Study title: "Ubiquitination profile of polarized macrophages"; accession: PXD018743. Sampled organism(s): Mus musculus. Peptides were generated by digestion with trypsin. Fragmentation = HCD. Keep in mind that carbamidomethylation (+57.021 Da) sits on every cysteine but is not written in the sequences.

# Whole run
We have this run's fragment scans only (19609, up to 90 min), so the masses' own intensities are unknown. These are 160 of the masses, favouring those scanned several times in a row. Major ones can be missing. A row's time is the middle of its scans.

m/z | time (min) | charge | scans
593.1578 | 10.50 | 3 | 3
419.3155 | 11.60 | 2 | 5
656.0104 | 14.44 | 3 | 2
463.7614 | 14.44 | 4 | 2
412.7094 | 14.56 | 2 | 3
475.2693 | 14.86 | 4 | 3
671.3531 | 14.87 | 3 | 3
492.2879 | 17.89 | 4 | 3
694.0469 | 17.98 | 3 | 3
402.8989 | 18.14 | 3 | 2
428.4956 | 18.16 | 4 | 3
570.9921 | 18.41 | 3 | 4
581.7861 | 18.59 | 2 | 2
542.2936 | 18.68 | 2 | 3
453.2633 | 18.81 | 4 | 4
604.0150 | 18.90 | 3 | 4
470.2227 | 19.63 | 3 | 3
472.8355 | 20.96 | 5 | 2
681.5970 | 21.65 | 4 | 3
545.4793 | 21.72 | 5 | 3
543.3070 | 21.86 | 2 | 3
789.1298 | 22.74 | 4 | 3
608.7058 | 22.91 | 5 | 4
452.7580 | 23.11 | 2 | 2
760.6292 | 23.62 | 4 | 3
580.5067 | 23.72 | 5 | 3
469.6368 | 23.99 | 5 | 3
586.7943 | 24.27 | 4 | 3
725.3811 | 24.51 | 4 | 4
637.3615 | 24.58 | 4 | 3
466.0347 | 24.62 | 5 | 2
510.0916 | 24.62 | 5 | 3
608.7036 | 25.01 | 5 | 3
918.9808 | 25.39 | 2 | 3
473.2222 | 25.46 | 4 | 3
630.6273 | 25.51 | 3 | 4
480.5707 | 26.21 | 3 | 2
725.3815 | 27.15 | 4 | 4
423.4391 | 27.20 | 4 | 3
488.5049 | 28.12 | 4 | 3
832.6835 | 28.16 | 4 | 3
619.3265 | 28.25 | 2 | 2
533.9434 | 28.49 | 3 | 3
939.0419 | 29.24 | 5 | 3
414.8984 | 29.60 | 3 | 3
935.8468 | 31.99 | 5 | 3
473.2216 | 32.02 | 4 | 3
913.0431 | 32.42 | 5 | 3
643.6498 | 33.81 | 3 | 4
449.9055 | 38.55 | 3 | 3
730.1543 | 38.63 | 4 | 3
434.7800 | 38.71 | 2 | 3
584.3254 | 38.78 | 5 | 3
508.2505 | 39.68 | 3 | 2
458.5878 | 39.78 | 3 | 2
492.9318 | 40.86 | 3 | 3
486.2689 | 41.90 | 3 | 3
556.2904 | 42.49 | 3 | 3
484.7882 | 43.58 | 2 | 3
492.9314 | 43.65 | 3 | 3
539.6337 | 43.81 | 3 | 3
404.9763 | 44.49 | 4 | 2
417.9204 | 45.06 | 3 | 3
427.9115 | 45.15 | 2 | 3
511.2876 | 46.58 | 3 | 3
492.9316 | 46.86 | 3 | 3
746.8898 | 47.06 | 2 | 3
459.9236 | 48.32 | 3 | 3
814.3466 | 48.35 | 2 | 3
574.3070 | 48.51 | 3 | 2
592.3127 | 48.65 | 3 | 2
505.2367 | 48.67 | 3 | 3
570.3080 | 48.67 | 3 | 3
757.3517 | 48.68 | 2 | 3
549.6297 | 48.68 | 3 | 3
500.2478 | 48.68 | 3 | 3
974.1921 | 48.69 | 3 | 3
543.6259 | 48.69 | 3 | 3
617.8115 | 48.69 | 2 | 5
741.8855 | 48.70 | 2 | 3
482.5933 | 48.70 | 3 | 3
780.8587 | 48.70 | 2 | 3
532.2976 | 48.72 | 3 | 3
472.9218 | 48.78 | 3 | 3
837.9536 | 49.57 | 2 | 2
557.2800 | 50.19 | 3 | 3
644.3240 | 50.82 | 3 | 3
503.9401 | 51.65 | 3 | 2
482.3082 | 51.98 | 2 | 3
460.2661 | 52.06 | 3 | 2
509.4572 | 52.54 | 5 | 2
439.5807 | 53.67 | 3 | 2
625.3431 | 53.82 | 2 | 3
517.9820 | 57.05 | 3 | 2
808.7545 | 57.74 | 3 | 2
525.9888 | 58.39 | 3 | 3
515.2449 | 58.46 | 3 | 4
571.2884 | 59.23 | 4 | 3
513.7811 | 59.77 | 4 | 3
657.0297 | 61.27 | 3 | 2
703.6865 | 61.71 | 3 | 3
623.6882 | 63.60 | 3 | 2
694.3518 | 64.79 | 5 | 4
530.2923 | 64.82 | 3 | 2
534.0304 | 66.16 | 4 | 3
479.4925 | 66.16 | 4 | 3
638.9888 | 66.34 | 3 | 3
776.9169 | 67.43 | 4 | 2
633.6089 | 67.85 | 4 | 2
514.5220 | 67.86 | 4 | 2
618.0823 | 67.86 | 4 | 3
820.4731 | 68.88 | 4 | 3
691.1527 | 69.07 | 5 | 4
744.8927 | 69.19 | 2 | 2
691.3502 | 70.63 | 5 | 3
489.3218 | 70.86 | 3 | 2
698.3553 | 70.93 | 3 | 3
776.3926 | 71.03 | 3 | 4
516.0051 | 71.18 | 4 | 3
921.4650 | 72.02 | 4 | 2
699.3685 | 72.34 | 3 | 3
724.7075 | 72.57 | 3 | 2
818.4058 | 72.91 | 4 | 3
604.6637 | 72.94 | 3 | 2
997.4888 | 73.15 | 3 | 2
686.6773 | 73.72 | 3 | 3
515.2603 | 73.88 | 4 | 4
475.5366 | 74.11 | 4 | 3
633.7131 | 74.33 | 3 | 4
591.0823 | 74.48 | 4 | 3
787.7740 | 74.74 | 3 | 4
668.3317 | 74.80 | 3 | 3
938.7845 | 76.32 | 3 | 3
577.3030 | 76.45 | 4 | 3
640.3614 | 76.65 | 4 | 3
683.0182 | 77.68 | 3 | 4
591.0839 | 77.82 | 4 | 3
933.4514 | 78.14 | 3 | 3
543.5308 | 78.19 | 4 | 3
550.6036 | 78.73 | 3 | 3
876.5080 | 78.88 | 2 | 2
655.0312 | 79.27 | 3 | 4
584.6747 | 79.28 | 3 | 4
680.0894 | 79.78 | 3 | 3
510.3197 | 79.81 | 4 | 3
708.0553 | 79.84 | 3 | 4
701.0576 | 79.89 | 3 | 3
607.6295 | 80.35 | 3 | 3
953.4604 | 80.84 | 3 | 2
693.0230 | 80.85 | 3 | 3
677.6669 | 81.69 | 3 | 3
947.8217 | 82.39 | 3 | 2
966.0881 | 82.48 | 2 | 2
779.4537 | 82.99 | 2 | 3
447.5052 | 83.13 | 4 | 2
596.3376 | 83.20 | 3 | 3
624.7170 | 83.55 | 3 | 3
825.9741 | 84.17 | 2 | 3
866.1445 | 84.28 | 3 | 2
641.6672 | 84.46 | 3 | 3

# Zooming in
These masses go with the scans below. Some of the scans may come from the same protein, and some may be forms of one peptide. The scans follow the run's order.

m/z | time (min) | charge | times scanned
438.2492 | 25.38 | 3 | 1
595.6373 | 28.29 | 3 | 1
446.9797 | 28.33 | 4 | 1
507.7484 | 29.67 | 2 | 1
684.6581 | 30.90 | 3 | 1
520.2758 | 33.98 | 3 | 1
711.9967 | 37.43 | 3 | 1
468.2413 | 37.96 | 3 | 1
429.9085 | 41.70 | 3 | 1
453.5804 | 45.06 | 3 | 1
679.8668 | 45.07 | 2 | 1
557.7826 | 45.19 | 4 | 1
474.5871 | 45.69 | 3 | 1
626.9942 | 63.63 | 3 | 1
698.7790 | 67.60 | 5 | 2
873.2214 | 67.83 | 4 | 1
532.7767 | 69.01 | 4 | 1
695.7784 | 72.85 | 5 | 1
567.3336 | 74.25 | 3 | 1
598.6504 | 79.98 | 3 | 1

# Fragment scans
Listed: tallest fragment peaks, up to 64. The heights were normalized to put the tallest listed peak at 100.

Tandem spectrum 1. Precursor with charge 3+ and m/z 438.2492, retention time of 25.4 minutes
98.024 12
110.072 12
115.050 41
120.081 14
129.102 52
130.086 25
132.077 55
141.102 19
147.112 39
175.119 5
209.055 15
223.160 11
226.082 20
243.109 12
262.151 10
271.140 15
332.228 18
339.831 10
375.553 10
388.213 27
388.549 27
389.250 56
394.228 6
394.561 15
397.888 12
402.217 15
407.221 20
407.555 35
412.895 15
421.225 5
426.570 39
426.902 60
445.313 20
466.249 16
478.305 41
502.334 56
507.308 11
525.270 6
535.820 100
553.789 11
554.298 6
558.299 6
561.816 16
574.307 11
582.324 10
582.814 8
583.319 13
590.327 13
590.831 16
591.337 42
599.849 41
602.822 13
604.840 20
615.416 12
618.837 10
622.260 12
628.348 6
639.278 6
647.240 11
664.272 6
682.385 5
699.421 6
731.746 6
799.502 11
Fragment annotation:
- 147.112: y1
- 389.250: y2
- 502.334: y3
- 615.416: y4
- 799.502: y6
- 478.305: y7^2
- 535.820: y8^2
- 599.849: y9^2
- 243.109: b2
- 129.102: y1-H2O
- 130.086: y1-NH3
- 591.337: y9-NH3^2
- 226.082: b2-NH3
Peptide call: NQDRPSLLK[GG]K
Estimated probability: 0.99

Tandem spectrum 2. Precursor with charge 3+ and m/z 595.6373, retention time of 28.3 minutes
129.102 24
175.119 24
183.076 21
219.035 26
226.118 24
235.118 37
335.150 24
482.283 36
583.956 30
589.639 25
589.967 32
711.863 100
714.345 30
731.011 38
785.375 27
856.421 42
Fragment annotation:
- 175.119: y1
- 335.150: y2
- 714.345: y4
- 785.375: y5
- 856.421: y6
- 711.863: y12^2
- 235.118: b2
- 589.639: parent-H2O^3
- 589.967: parent-NH3^3
- 226.118: internal PQ
Peptide call: HPQPGAVELAAK[GG]HCR
Estimated probability: 0.99

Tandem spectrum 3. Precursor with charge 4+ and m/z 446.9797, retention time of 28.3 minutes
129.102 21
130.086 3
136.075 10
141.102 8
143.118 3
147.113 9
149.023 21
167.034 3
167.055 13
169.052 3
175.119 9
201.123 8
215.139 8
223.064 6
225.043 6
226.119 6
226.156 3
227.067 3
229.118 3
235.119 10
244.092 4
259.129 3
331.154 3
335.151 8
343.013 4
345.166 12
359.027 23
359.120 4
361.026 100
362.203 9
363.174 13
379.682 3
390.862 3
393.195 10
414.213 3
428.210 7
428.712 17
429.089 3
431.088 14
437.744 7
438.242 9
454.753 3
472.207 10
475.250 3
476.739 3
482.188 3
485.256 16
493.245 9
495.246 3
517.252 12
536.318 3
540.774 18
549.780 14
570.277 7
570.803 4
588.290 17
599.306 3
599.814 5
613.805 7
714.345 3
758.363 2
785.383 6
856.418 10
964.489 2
The same neutral mass as scan 2, at another charge and at about the same time. The peaks in common include that scan's b2, y1, y2, y4, y5 and y6.
Fragment annotation:
- 175.119: y1
- 335.151: y2
- 472.207: y3
- 714.345: y4
- 785.383: y5
- 393.195: y5^2
- 856.418: y6
- 428.712: y6^2
- 485.256: y7^2
- 549.780: y8^2
- 599.306: y9^2
- 235.119: b2
- 363.174: b3
- 517.252: b5
- 259.129: b5^2
- 588.290: b6
- 476.739: y7-NH3^2
- 540.774: y8-H2O^2
- 345.166: b3-H2O
- 570.277: b6-H2O
- 226.119: internal PGA
Peptide call: HPQPGAVELAAK[GG]HCR
Estimated probability: 0.99

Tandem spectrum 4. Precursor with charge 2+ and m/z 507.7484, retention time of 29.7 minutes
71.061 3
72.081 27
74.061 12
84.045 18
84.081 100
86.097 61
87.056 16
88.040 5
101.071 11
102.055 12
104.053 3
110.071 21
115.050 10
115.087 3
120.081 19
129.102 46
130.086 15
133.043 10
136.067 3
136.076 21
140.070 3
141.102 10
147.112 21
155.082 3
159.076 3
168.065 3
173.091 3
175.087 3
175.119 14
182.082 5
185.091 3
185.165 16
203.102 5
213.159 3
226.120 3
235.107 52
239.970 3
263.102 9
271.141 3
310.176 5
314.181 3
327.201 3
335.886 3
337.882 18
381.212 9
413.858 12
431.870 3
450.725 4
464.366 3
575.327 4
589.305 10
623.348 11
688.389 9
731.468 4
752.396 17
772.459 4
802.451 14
Fragment annotation:
- 147.112: y1
- 310.176: y2
- 381.212: y3
- 623.348: y4
- 752.396: y5
- 263.102: b2
- 129.102: y1-H2O
- 130.086: y1-NH3
- 88.040: a1
- 235.107: a2
- 84.045: immonium E-H2O
- 84.081: immonium K-NH3
- 102.055: immonium E
- 120.081: immonium F
- 136.076: immonium Y
Peptide call: DFEK[GG]AYK
Estimated probability: 0.90

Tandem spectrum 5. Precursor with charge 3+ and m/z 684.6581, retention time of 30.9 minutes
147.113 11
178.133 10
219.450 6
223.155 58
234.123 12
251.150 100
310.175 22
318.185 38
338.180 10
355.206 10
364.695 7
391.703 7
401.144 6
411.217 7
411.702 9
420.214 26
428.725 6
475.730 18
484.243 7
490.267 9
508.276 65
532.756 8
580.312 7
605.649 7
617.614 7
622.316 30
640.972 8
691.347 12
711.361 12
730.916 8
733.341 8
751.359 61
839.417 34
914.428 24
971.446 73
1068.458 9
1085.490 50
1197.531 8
Fragment annotation:
- 147.113: y1
- 310.175: y2
- 411.217: y3
- 508.276: y4
- 622.316: y5
- 751.359: y6
- 914.428: y7
- 971.446: y8
- 1085.490: y9
- 251.150: b2
- 338.180: b3
- 580.312: b4
- 711.361: b5
- 839.417: b6
- 420.214: b6^2
- 484.243: b7^2
- 490.267: y4-H2O
- 733.341: y6-H2O
- 1068.458: y9-NH3
- 411.702: b6-NH3^2
- 475.730: b7-NH3^2
- 532.756: b8-NH3^2
- 223.155: a2
Peptide call: HLSK[GG]MQQNGYENPTYK
Estimated probability: 0.99

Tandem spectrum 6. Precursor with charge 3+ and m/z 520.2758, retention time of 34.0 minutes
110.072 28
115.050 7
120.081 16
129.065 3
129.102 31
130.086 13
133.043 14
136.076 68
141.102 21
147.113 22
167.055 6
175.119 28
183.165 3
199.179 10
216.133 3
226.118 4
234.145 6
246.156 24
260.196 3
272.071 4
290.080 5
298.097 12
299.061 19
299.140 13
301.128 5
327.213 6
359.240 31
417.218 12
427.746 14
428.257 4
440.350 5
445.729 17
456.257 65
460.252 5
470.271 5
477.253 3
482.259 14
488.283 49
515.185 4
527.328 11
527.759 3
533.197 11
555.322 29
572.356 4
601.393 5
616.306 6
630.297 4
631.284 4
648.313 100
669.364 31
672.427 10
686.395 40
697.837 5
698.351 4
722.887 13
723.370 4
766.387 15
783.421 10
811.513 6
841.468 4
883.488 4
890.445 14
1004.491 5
Fragment annotation:
- 175.119: y1
- 246.156: y2
- 359.240: y3
- 488.283: y4
- 648.313: y5
- 890.445: y6
- 445.729: y6^2
- 1004.491: y7
- 327.213: b3
- 456.257: b4
- 555.322: b5
- 669.364: b6
- 470.271: y4-H2O
- 630.297: y5-H2O
- 631.284: y5-NH3
- 527.759: b8-NH3^2
- 527.328: a5
- 272.071: internal CE-H2O
- 290.080: internal CE
- 133.043: immonium C(cam)
Peptide call: RGLEVNK[GG]CEIAR
Estimated probability: 0.99

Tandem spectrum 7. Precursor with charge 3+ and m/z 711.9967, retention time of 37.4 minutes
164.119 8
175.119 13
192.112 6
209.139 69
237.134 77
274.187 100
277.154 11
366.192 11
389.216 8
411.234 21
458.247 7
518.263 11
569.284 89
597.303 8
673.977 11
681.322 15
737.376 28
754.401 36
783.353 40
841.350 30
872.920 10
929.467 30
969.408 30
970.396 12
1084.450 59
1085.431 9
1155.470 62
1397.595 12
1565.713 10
Fragment annotation:
- 175.119: y1
- 274.187: y2
- 389.216: y3
- 518.263: y4
- 681.322: y5
- 841.350: y6
- 969.408: y7
- 1084.450: y8
- 1155.470: y9
- 1397.595: y10
- 1565.713: y12
- 783.353: y12^2
- 237.134: b2
- 569.284: b5
- 737.376: b7
- 366.192: b3-H2O
- 209.139: a2
- 411.234: internal PAK[GG]
- 597.303: internal PAK[GG]AD
Peptide call: HVFGQPAK[GG]ADQCYEDVR
Estimated probability: 0.99

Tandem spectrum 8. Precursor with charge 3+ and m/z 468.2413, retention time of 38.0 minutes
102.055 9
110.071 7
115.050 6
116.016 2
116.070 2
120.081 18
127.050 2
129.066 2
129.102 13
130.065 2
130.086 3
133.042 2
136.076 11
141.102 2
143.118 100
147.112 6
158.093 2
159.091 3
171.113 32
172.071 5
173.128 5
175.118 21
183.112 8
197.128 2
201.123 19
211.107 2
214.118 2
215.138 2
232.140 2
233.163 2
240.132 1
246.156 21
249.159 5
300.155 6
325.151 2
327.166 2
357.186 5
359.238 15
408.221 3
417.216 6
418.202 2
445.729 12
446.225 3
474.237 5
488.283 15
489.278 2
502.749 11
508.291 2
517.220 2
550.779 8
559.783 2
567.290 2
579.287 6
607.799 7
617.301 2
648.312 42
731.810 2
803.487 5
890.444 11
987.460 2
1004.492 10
Against scan 6, the neutral mass is about 156.10 Da lighter. Recurring here: that scan's y1, y2, y3, y4, y5, y6, y6^2 and y7. Moved by the same mass: that scan's b3 to 171.113 (b2 here), b4 to 300.155 (b3 here).
Fragment annotation:
- 175.118: y1
- 246.156: y2
- 359.238: y3
- 488.283: y4
- 648.312: y5
- 890.444: y6
- 445.729: y6^2
- 1004.492: y7
- 502.749: y7^2
- 171.113: b2
- 300.155: b3
- 579.287: b9^2
- 158.093: y1-NH3
- 987.460: y7-NH3
- 607.799: y9-H2O^2
- 143.118: a2
- 214.118: internal VN
- 357.186: internal NK[GG]
- 517.220: internal NK[GG]C
- 102.055: immonium E
- 133.042: immonium C(cam)
Peptide call: GLEVNK[GG]CEIAR
Estimated probability: 0.99

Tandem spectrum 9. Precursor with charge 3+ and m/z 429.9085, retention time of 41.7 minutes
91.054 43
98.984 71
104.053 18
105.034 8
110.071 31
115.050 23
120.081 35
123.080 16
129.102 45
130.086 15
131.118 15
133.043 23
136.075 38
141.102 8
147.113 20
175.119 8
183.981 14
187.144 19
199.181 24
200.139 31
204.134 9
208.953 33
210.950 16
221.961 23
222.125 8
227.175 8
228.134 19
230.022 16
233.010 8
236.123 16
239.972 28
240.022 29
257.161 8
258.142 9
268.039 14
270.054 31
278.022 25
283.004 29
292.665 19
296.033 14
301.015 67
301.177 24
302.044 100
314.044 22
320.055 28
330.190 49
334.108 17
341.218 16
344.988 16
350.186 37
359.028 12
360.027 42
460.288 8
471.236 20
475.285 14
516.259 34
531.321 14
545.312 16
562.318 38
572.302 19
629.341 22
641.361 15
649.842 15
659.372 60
Fragment annotation:
- 147.113: y1
- 475.285: y4
- 562.318: y5
- 659.372: y6
- 330.190: y6^2
- 516.259: b3
- 629.341: b4
- 129.102: y1-H2O
- 130.086: y1-NH3
- 257.161: y2-H2O
- 258.142: y2-NH3
- 641.361: y6-H2O
- 133.043: a1
Peptide call: CK[GG]LLPSSLQK
Estimated probability: 0.85
Other candidates: none of these 0.15

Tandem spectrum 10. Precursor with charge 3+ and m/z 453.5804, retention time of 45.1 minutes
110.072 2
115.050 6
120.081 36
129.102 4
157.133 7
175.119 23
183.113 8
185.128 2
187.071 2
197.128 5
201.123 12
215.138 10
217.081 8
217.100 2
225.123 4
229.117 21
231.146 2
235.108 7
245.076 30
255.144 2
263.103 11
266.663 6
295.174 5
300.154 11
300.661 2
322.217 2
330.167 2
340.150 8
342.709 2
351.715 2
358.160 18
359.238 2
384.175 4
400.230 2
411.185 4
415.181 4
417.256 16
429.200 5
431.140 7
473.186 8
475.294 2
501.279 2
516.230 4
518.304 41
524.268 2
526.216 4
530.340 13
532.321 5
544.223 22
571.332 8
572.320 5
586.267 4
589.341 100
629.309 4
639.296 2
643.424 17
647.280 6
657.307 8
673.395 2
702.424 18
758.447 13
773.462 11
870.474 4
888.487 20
Fragment annotation:
- 175.119: y1
- 417.256: y2
- 518.304: y3
- 589.341: y4
- 295.174: y4^2
- 702.424: y5
- 351.715: y5^2
- 773.462: y6
- 888.487: y7
- 229.117: b2
- 358.160: b3
- 586.267: b5
- 657.307: b6
- 400.230: y2-NH3
- 501.279: y3-NH3
- 571.332: y4-H2O
- 342.709: y5-H2O^2
- 870.474: y7-H2O
- 340.150: b3-H2O
- 639.296: b6-H2O
- 201.123: a2
- 330.167: a3
- 629.309: a6
- 157.133: internal AI-CO
- 185.128: internal AI
- 187.071: internal DA
- 217.081: internal DE-CO
- 245.076: internal DE
- 300.154: internal IDA
- 429.200: internal EIDA
- 473.186: internal DEID
Peptide call: IDEIDAIATK[GG]R
Estimated probability: 0.99

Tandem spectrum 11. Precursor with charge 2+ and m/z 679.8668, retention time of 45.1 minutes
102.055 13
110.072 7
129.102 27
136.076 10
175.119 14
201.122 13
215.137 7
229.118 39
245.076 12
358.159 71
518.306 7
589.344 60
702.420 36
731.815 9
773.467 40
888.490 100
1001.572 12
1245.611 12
The same neutral mass as scan 10, in a different charge state and at about the same time. Shared peaks include that scan's b2, b3, y1, y3, y4, y5, y6 and y7.
Fragment annotation:
- 175.119: y1
- 518.306: y3
- 589.344: y4
- 702.420: y5
- 773.467: y6
- 888.490: y7
- 1001.572: y8
- 229.118: b2
- 358.159: b3
- 201.122: a2
- 245.076: internal DE
- 102.055: immonium E
Peptide call: IDEIDAIATK[GG]R
Estimated probability: 0.99

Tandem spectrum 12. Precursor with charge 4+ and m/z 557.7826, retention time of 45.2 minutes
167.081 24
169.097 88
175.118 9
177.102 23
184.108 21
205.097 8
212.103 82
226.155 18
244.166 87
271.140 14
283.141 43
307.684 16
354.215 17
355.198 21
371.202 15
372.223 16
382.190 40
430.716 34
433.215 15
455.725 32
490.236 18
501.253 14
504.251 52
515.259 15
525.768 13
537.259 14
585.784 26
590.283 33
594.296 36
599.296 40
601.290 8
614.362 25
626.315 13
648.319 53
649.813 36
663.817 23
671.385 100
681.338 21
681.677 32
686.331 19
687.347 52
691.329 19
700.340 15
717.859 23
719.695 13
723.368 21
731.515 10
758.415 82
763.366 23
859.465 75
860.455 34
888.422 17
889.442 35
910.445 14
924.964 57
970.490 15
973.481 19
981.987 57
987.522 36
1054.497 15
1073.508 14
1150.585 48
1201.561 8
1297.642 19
Fragment annotation:
- 244.166: y2
- 372.223: y3
- 614.362: y4
- 307.684: y4^2
- 671.385: y5
- 758.415: y6
- 859.465: y7
- 987.522: y8
- 1150.585: y9
- 1297.642: y10
- 717.859: y11^2
- 889.442: y14^2
- 924.964: y15^2
- 981.987: y16^2
- 687.347: y17^3
- 719.695: y18^3
- 169.097: b2
- 226.155: y2-H2O
- 354.215: y3-H2O
- 355.198: y3-NH3
- 371.202: y6-NH3^2
- 970.490: y8-NH3
- 973.481: y16-NH3^2
- 184.108: internal PN-CO
- 212.103: internal PN
- 283.141: internal PNA
- 515.259: internal SGK[GG]Q
- 626.315: internal PNATLE
Peptide call: APPNATLEHFYQTSGK[GG]QPK
Estimated probability: 0.99

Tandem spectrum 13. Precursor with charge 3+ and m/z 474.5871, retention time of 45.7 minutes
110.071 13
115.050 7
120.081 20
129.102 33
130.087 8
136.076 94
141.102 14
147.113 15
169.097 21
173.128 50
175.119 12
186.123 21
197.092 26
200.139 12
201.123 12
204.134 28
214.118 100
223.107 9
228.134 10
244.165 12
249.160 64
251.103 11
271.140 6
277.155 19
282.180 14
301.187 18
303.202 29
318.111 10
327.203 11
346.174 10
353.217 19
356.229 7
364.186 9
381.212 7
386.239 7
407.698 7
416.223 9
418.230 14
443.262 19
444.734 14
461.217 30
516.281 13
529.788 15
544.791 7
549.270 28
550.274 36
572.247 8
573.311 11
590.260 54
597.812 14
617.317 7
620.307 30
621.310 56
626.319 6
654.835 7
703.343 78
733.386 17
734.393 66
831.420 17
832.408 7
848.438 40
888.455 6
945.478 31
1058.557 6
Fragment annotation:
- 147.113: y1
- 244.165: y2
- 301.187: y3
- 461.217: y4
- 590.260: y5
- 703.343: y6
- 945.478: y7
- 1058.557: y8
- 529.788: y8^2
- 654.835: y10^2
- 277.155: b2
- 364.186: b3
- 129.102: y1-H2O
- 130.087: y1-NH3
- 572.247: y5-H2O
- 346.174: b3-H2O
- 249.160: a2
- 443.262: internal SLK[GG]
- 136.076: immonium Y
Peptide call: IYSLK[GG]IECGPK
Estimated probability: 0.99
Further peaks fit a co-eluting peptide: VNLAMDVGK [z=2] - y2 204.134, b2 214.118, y3 303.202, b3 327.203, y4 418.230, y5 549.270, y6 620.307, y7 733.386

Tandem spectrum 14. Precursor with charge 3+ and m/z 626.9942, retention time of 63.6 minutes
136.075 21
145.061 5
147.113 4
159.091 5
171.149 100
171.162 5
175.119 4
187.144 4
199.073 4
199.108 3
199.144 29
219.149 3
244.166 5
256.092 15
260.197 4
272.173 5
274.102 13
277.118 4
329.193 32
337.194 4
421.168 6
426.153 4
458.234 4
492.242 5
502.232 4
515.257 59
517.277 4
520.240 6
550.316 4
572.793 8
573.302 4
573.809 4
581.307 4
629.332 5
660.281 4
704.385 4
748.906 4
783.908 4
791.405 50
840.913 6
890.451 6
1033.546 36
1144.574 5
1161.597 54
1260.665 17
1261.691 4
Fragment annotation:
- 175.119: y1
- 272.173: y2
- 329.193: y3
- 458.234: y4
- 515.257: y5
- 791.405: y7
- 1033.546: y8
- 517.277: y8^2
- 1161.597: y9
- 581.307: y9^2
- 1260.665: y10
- 704.385: y11^2
- 840.913: y14^2
- 890.451: y15^2
- 199.144: b2
- 1144.574: y9-NH3
- 572.793: y9-NH3^2
- 171.149: a2
- 145.061: internal GS
- 256.092: internal GSE-H2O
- 274.102: internal GSE
- 277.118: internal EF
- 136.075: immonium Y
Peptide call: VVGSEFVQK[GG]YLGEGPR
Estimated probability: 0.99

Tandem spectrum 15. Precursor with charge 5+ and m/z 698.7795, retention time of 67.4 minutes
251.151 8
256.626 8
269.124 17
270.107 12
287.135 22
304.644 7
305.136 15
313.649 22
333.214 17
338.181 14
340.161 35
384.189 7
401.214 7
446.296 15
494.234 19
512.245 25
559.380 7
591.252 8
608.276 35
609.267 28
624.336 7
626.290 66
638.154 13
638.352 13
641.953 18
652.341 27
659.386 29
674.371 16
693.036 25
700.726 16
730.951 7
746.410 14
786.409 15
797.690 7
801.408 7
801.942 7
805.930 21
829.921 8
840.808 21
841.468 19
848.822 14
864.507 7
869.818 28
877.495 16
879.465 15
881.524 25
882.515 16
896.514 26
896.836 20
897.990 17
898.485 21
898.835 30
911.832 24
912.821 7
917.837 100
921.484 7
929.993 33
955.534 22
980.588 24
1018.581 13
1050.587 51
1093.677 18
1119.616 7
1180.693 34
Fragment annotation:
- 333.214: y3
- 446.296: y4
- 559.380: y5
- 881.524: y8
- 980.588: y9
- 1093.677: y10
- 1180.693: y11
- 659.386: y12^2
- 864.507: y16^2
- 1050.587: y19^2
- 700.726: y19^3
- 746.410: y20^3
- 840.808: y23^3
- 869.818: y24^3
- 898.835: y25^3
- 917.837: y26^3
- 955.534: y27^3
- 287.135: b3
- 384.189: b4
- 512.245: b5
- 626.290: b6
- 1018.581: y19-CH4SO^2
- 269.124: b3-H2O
- 270.107: b3-NH3
- 494.234: b5-H2O
- 608.276: b6-H2O
- 609.267: b6-NH3
- 251.151: internal LH
- 338.181: internal LHS
- 340.161: internal PQN
Peptide call: QASPQNLGSSGLLHPQM[Oxidation]SPLLHSLVGQHILSVK
Estimated probability: 0.99

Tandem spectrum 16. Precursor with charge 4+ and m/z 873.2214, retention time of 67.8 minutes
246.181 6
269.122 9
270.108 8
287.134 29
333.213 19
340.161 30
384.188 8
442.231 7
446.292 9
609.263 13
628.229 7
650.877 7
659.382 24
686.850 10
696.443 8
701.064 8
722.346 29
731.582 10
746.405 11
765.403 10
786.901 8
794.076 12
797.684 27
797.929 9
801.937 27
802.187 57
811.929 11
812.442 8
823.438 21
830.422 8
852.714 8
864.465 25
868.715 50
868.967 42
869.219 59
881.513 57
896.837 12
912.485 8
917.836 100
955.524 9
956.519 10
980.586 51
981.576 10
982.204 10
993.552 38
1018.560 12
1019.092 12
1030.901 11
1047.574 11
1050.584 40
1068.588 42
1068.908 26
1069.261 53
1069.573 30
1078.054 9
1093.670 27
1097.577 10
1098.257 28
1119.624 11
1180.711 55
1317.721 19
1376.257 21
The same neutral mass as scan 15, at another charge and at about the same time. Shared peaks include scan 15's y9, y10, y11, y12^2, y19^2, y20^3, y26^3 and y27^3.
Fragment annotation:
- 246.181: y2
- 333.213: y3
- 446.292: y4
- 696.443: y6
- 881.513: y8
- 980.586: y9
- 1093.670: y10
- 1180.711: y11
- 659.382: y12^2
- 1050.584: y19^2
- 746.405: y20^3
- 1376.257: y26^2
- 917.836: y26^3
- 955.524: y27^3
- 993.552: y28^3
- 1068.588: y30^3
- 1097.577: y31^3
- 287.134: b3
- 384.188: b4
- 650.877: y12-NH3^2
- 269.122: b3-H2O
- 270.108: b3-NH3
- 609.263: b6-NH3
- 722.346: b7-NH3
- 686.850: b14-H2O^2
- 1078.054: b21-H2O^2
- 868.715: parent-H2O^4
- 868.967: parent-NH3^4
- 340.161: internal PQN
- 869.219: parent-NH3^4 13C
Peptide call: QASPQNLGSSGLLHPQM[Oxidation]SPLLHSLVGQHILSVK
Estimated probability: 0.99

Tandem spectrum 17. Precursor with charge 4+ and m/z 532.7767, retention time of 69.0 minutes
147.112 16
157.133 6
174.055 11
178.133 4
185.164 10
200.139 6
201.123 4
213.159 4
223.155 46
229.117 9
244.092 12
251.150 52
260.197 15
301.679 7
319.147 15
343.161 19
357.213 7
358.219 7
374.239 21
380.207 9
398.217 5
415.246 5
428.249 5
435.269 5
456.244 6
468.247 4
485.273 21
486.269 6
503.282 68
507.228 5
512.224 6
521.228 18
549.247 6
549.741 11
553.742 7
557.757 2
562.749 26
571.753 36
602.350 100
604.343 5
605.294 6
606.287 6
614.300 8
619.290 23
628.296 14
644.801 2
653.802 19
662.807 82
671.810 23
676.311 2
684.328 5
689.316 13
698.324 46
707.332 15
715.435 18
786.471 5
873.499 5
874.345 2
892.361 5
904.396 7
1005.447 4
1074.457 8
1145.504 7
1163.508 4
Fragment annotation: no assignments
Peptide call: no confident match

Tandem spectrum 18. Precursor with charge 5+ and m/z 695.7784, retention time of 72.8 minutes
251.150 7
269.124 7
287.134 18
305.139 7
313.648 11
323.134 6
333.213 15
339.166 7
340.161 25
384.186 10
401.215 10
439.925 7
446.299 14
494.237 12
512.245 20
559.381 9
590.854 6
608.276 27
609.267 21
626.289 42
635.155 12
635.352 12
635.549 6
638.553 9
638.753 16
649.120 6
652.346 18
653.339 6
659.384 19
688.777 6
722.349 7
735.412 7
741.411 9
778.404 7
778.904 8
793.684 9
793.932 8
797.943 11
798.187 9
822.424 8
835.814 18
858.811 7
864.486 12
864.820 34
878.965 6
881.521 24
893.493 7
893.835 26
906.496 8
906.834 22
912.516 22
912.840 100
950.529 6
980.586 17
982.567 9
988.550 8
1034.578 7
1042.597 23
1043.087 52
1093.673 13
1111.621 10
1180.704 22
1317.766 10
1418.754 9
Fragment annotation:
- 333.213: y3
- 446.299: y4
- 559.381: y5
- 881.521: y8
- 980.586: y9
- 1093.673: y10
- 1180.704: y11
- 590.854: y11^2
- 1317.766: y12
- 659.384: y12^2
- 439.925: y12^3
- 1042.597: y19^2
- 864.486: y24^3
- 893.493: y25^3
- 912.516: y26^3
- 287.134: b3
- 384.186: b4
- 512.245: b5
- 626.289: b6
- 269.124: b3-H2O
- 494.237: b5-H2O
- 608.276: b6-H2O
- 609.267: b6-NH3
- 722.349: b7-NH3
- 251.150: internal LH
- 340.161: internal PQN
- 864.820: y24^3 13C
- 893.835: y25^3 13C
Peptide call: QASPQNLGSSGLLHPQMSPLLHSLVGQHILSVK picked at isotope +1
Estimated probability: 0.70
Other candidates: QASPQNLGSSGLLHPQ[Deamidated]MSPLLHSLVGQHILSVK 0.20; none of these 0.10
Deamidation and a 13C precursor both add about 1 Da.

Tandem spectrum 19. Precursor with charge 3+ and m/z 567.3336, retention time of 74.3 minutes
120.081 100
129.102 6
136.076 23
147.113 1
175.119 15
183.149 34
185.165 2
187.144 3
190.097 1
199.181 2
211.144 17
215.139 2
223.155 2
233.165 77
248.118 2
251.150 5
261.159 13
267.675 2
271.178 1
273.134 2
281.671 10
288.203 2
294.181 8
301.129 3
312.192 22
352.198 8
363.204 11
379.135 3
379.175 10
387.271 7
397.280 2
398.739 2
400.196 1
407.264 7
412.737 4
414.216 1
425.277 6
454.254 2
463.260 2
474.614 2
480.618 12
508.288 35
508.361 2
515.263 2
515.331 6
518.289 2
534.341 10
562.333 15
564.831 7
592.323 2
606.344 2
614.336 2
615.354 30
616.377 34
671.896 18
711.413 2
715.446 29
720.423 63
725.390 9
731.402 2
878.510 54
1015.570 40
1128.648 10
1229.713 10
Fragment annotation:
- 175.119: y1
- 288.203: y2
- 387.271: y3
- 515.331: y4
- 616.377: y5
- 715.446: y6
- 878.510: y7
- 1015.570: y8
- 508.288: y8^2
- 1128.648: y9
- 564.831: y9^2
- 615.354: y10^2
- 671.896: y11^2
- 720.423: y12^2
- 480.618: y12^3
- 261.159: b2
- 271.178: y2-NH3
- 606.344: y10-H2O^2
- 711.413: y12-H2O^2
- 233.165: a2
- 183.149: internal LP-CO
- 187.144: internal IT-CO
- 211.144: internal LP
- 215.139: internal IT
- 223.155: internal LH-CO
- 251.150: internal LH
- 273.134: internal HY-CO
- 294.181: internal PIT-H2O
- 301.129: internal HY
- 312.192: internal PIT
- 352.198: internal TLH
- 400.196: internal HYV
- 414.216: internal LHY
- 425.277: internal LPIT
- 515.263: internal TLHY
- 562.333: internal PITLH
- 120.081: immonium F
- 136.076: immonium Y
Peptide call: FLPITLHYVTQVIR
Estimated probability: 0.99

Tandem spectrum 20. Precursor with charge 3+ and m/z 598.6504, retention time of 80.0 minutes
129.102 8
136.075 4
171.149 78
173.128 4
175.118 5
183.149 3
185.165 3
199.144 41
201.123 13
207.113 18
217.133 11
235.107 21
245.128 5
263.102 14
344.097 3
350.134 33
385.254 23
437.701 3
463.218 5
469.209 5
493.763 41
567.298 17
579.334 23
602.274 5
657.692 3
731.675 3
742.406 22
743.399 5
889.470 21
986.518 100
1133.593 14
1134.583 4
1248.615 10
Fragment annotation:
- 175.118: y1
- 385.254: y3
- 579.334: y5
- 742.406: y6
- 889.470: y7
- 986.518: y8
- 493.763: y8^2
- 1133.593: y9
- 567.298: y9^2
- 1248.615: y10
- 199.144: b2
- 171.149: a2
- 173.128: internal LS-CO
- 201.123: internal LS
- 207.113: internal SF-CO
- 217.133: internal FP-CO
- 235.107: internal SF
- 245.128: internal FP
- 263.102: internal FD
- 350.134: internal SFD
- 463.218: internal LSFD
- 602.274: internal PFYGH
- 136.075: immonium Y
Peptide call: VVLSFDFPFYGHPLR
Estimated probability: 0.99

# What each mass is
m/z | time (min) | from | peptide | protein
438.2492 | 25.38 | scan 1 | NQDRPSLLK[GG]K | Cers2
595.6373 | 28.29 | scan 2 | HPQPGAVELAAK[GG]HCR | Cad
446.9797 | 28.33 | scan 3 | HPQPGAVELAAK[GG]HCR | Cad
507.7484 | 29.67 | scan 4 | DFEK[GG]AYK | Psmc4
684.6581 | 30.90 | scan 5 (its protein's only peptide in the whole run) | HLSK[GG]MQQNGYENPTYK | App (rests on one peptide)
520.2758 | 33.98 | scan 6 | RGLEVNK[GG]CEIAR | Coro1a
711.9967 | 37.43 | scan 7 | HVFGQPAK[GG]ADQCYEDVR | Coro1a
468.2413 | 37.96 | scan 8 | GLEVNK[GG]CEIAR | Coro1a
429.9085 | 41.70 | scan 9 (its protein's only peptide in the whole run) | CK[GG]LLPSSLQK | Slc15a3 (rests on one peptide)
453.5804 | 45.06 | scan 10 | IDEIDAIATK[GG]R | Psmc4
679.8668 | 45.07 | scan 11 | IDEIDAIATK[GG]R | Psmc4
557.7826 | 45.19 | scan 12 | APPNATLEHFYQTSGK[GG]QPK | Cers2
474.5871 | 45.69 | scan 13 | IYSLK[GG]IECGPK | Ube2v1
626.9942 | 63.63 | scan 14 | VVGSEFVQK[GG]YLGEGPR | Psmc4
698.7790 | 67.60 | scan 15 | QASPQNLGSSGLLHPQM[Oxidation]SPLLHSLVGQHILSVK | Cad
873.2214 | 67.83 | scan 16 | QASPQNLGSSGLLHPQM[Oxidation]SPLLHSLVGQHILSVK | Cad
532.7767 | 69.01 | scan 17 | no label | -
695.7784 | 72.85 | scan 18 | QASPQNLGSSGLLHPQMSPLLHSLVGQHILSVK picked at isotope +1 (uncertain) | Cad
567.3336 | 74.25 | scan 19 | FLPITLHYVTQVIR | Cad
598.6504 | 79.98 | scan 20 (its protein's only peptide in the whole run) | VVLSFDFPFYGHPLR | Plxdc1 (rests on one peptide)

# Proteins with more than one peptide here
- Scans 1 and 12: 2 peptides of Ceramide synthase 2 (Cers2, Q924Z4). These scans cover residues 78-96 and 123-132 of its 380 residues.
- Scans 2, 3, 15, 16, 18 and 19: 3 peptides of Multifunctional protein CAD (Cad, B2RQC6). These scans cover residues 452-465, 1898-1930 and 2025-2039 of its 2225 residues.
- Scans 4, 10, 11 and 14: 3 peptides of 26S proteasome regulatory subunit 6B (Psmc4, P54775). These scans cover residues 230-245, 264-274 and 398-404 of its 418 residues.
- Scans 6, 7 and 8: 3 peptides of Coronin-1A (Coro1a, O89053). These scans cover residues 13-29 and 325-336 of its 461 residues.